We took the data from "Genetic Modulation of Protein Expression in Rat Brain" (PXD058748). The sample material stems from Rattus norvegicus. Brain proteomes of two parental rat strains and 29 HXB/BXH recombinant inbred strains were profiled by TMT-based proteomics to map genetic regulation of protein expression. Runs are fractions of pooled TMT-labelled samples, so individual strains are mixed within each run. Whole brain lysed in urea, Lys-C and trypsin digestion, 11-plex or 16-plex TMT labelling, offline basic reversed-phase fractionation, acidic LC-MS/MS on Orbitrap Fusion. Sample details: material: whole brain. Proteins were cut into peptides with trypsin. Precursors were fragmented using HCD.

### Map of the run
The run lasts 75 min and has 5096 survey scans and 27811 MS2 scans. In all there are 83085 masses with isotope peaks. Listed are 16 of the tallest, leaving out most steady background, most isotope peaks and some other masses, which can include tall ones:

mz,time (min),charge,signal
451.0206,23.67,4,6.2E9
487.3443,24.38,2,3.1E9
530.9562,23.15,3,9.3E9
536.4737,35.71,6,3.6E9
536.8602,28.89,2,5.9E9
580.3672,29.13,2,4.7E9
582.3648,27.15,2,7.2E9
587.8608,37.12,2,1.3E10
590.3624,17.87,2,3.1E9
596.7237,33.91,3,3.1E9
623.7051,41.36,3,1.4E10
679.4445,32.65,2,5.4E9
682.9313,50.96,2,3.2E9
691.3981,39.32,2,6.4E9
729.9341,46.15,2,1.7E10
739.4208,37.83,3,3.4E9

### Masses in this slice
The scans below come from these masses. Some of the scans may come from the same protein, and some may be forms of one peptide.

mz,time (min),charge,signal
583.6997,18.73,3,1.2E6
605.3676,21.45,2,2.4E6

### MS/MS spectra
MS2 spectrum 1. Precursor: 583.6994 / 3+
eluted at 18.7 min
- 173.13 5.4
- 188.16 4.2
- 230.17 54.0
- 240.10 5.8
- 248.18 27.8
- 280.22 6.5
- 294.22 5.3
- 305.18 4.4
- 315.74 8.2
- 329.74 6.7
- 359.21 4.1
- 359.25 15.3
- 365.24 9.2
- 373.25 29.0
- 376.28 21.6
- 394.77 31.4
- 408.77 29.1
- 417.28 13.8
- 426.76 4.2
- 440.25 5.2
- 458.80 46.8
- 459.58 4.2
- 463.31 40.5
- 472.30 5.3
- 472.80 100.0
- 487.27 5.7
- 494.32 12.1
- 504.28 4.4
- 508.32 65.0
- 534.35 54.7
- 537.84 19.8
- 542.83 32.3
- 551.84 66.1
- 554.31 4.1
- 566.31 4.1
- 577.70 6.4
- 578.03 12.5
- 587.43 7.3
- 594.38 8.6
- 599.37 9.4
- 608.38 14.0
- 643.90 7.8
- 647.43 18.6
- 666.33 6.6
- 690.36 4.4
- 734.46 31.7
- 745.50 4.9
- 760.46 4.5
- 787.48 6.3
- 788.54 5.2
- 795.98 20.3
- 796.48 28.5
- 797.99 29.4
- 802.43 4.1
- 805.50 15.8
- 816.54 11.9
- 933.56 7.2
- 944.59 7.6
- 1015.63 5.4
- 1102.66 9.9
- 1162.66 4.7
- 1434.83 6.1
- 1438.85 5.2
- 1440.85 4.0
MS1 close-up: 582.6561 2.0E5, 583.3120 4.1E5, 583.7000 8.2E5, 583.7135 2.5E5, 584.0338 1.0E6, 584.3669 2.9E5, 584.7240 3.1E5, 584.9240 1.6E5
Leading candidate: (tmt)-K(tmt)ASAQASLASK(tmt)
Est. probability: 99%
From: Pericentriolar material 1 (Pcm1, A0A8I5ZUW5)
Ions assigned:
  376.28 y(1)
  463.31 y(2)
  534.35 y(3)
  647.43 y(4)
  734.46 y(5)
  805.50 y(6)
  933.56 y(7)
  1162.66 y(10)
  587.43 b(1)
  294.22 b(1) 2+
  329.74 b(2) 2+
  745.50 b(3)
  373.25 b(3) 2+
  816.54 b(4)
  408.77 b(4) 2+
  944.59 b(5)
  472.80 b(5) 2+
  1015.63 b(6)
  508.32 b(6) 2+
  1102.66 b(7)
  551.84 b(7) 2+
  608.38 b(8) 2+
  643.90 b(9) 2+
  542.83 b(7)-H2O 2+
  599.37 b(8)-H2O 2+
  788.54 a(4)
  577.70 parent-H2O 3+
  578.03 parent-NH3 3+
  230.17 whole tag

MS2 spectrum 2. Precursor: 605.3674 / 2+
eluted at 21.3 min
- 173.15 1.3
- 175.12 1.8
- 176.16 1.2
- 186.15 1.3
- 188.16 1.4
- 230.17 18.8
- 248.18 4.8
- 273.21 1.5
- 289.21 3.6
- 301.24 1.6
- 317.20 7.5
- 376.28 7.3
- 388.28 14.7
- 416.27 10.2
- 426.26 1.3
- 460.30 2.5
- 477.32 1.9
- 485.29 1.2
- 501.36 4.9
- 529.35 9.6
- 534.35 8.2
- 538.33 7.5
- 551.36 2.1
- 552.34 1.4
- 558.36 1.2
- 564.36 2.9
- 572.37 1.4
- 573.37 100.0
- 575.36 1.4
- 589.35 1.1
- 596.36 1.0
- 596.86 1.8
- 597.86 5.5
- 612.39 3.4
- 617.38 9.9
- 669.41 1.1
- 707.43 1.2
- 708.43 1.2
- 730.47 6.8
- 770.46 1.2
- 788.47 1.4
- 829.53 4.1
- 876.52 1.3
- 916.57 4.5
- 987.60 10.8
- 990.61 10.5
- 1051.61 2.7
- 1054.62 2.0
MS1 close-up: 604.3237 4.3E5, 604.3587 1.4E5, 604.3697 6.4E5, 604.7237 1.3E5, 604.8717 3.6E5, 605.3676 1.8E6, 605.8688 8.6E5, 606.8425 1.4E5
Leading candidate: (tmt)-SVLM(ox)GTK(tmt)
Est. probability: 98%
From: Perilipin 4 (Plin4, M0R7S5)
Ions assigned:
  376.28 y(1)
  477.32 y(2)
  534.35 y(3)
  317.20 b(1)
  416.27 b(2)
  529.35 b(3)
  460.30 y(2)-NH3
  617.38 y(4)-CH4SO
  730.47 y(5)-CH4SO
  829.53 y(6)-CH4SO
  612.39 b(4)-CH4SO
  669.41 b(5)-CH4SO
  770.46 b(6)-CH4SO
  289.21 a(1)
  388.28 a(2)
  501.36 a(3)
  573.37 parent-CH4SO 2+
  596.36 parent-H2O 2+
  230.17 whole tag

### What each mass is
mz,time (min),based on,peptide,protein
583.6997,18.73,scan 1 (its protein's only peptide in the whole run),(tmt)-K(tmt)ASAQASLASK(tmt),Pcm1 (rests on one peptide)
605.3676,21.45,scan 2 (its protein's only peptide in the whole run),(tmt)-SVLM(ox)GTK(tmt),Plin4 (rests on one peptide)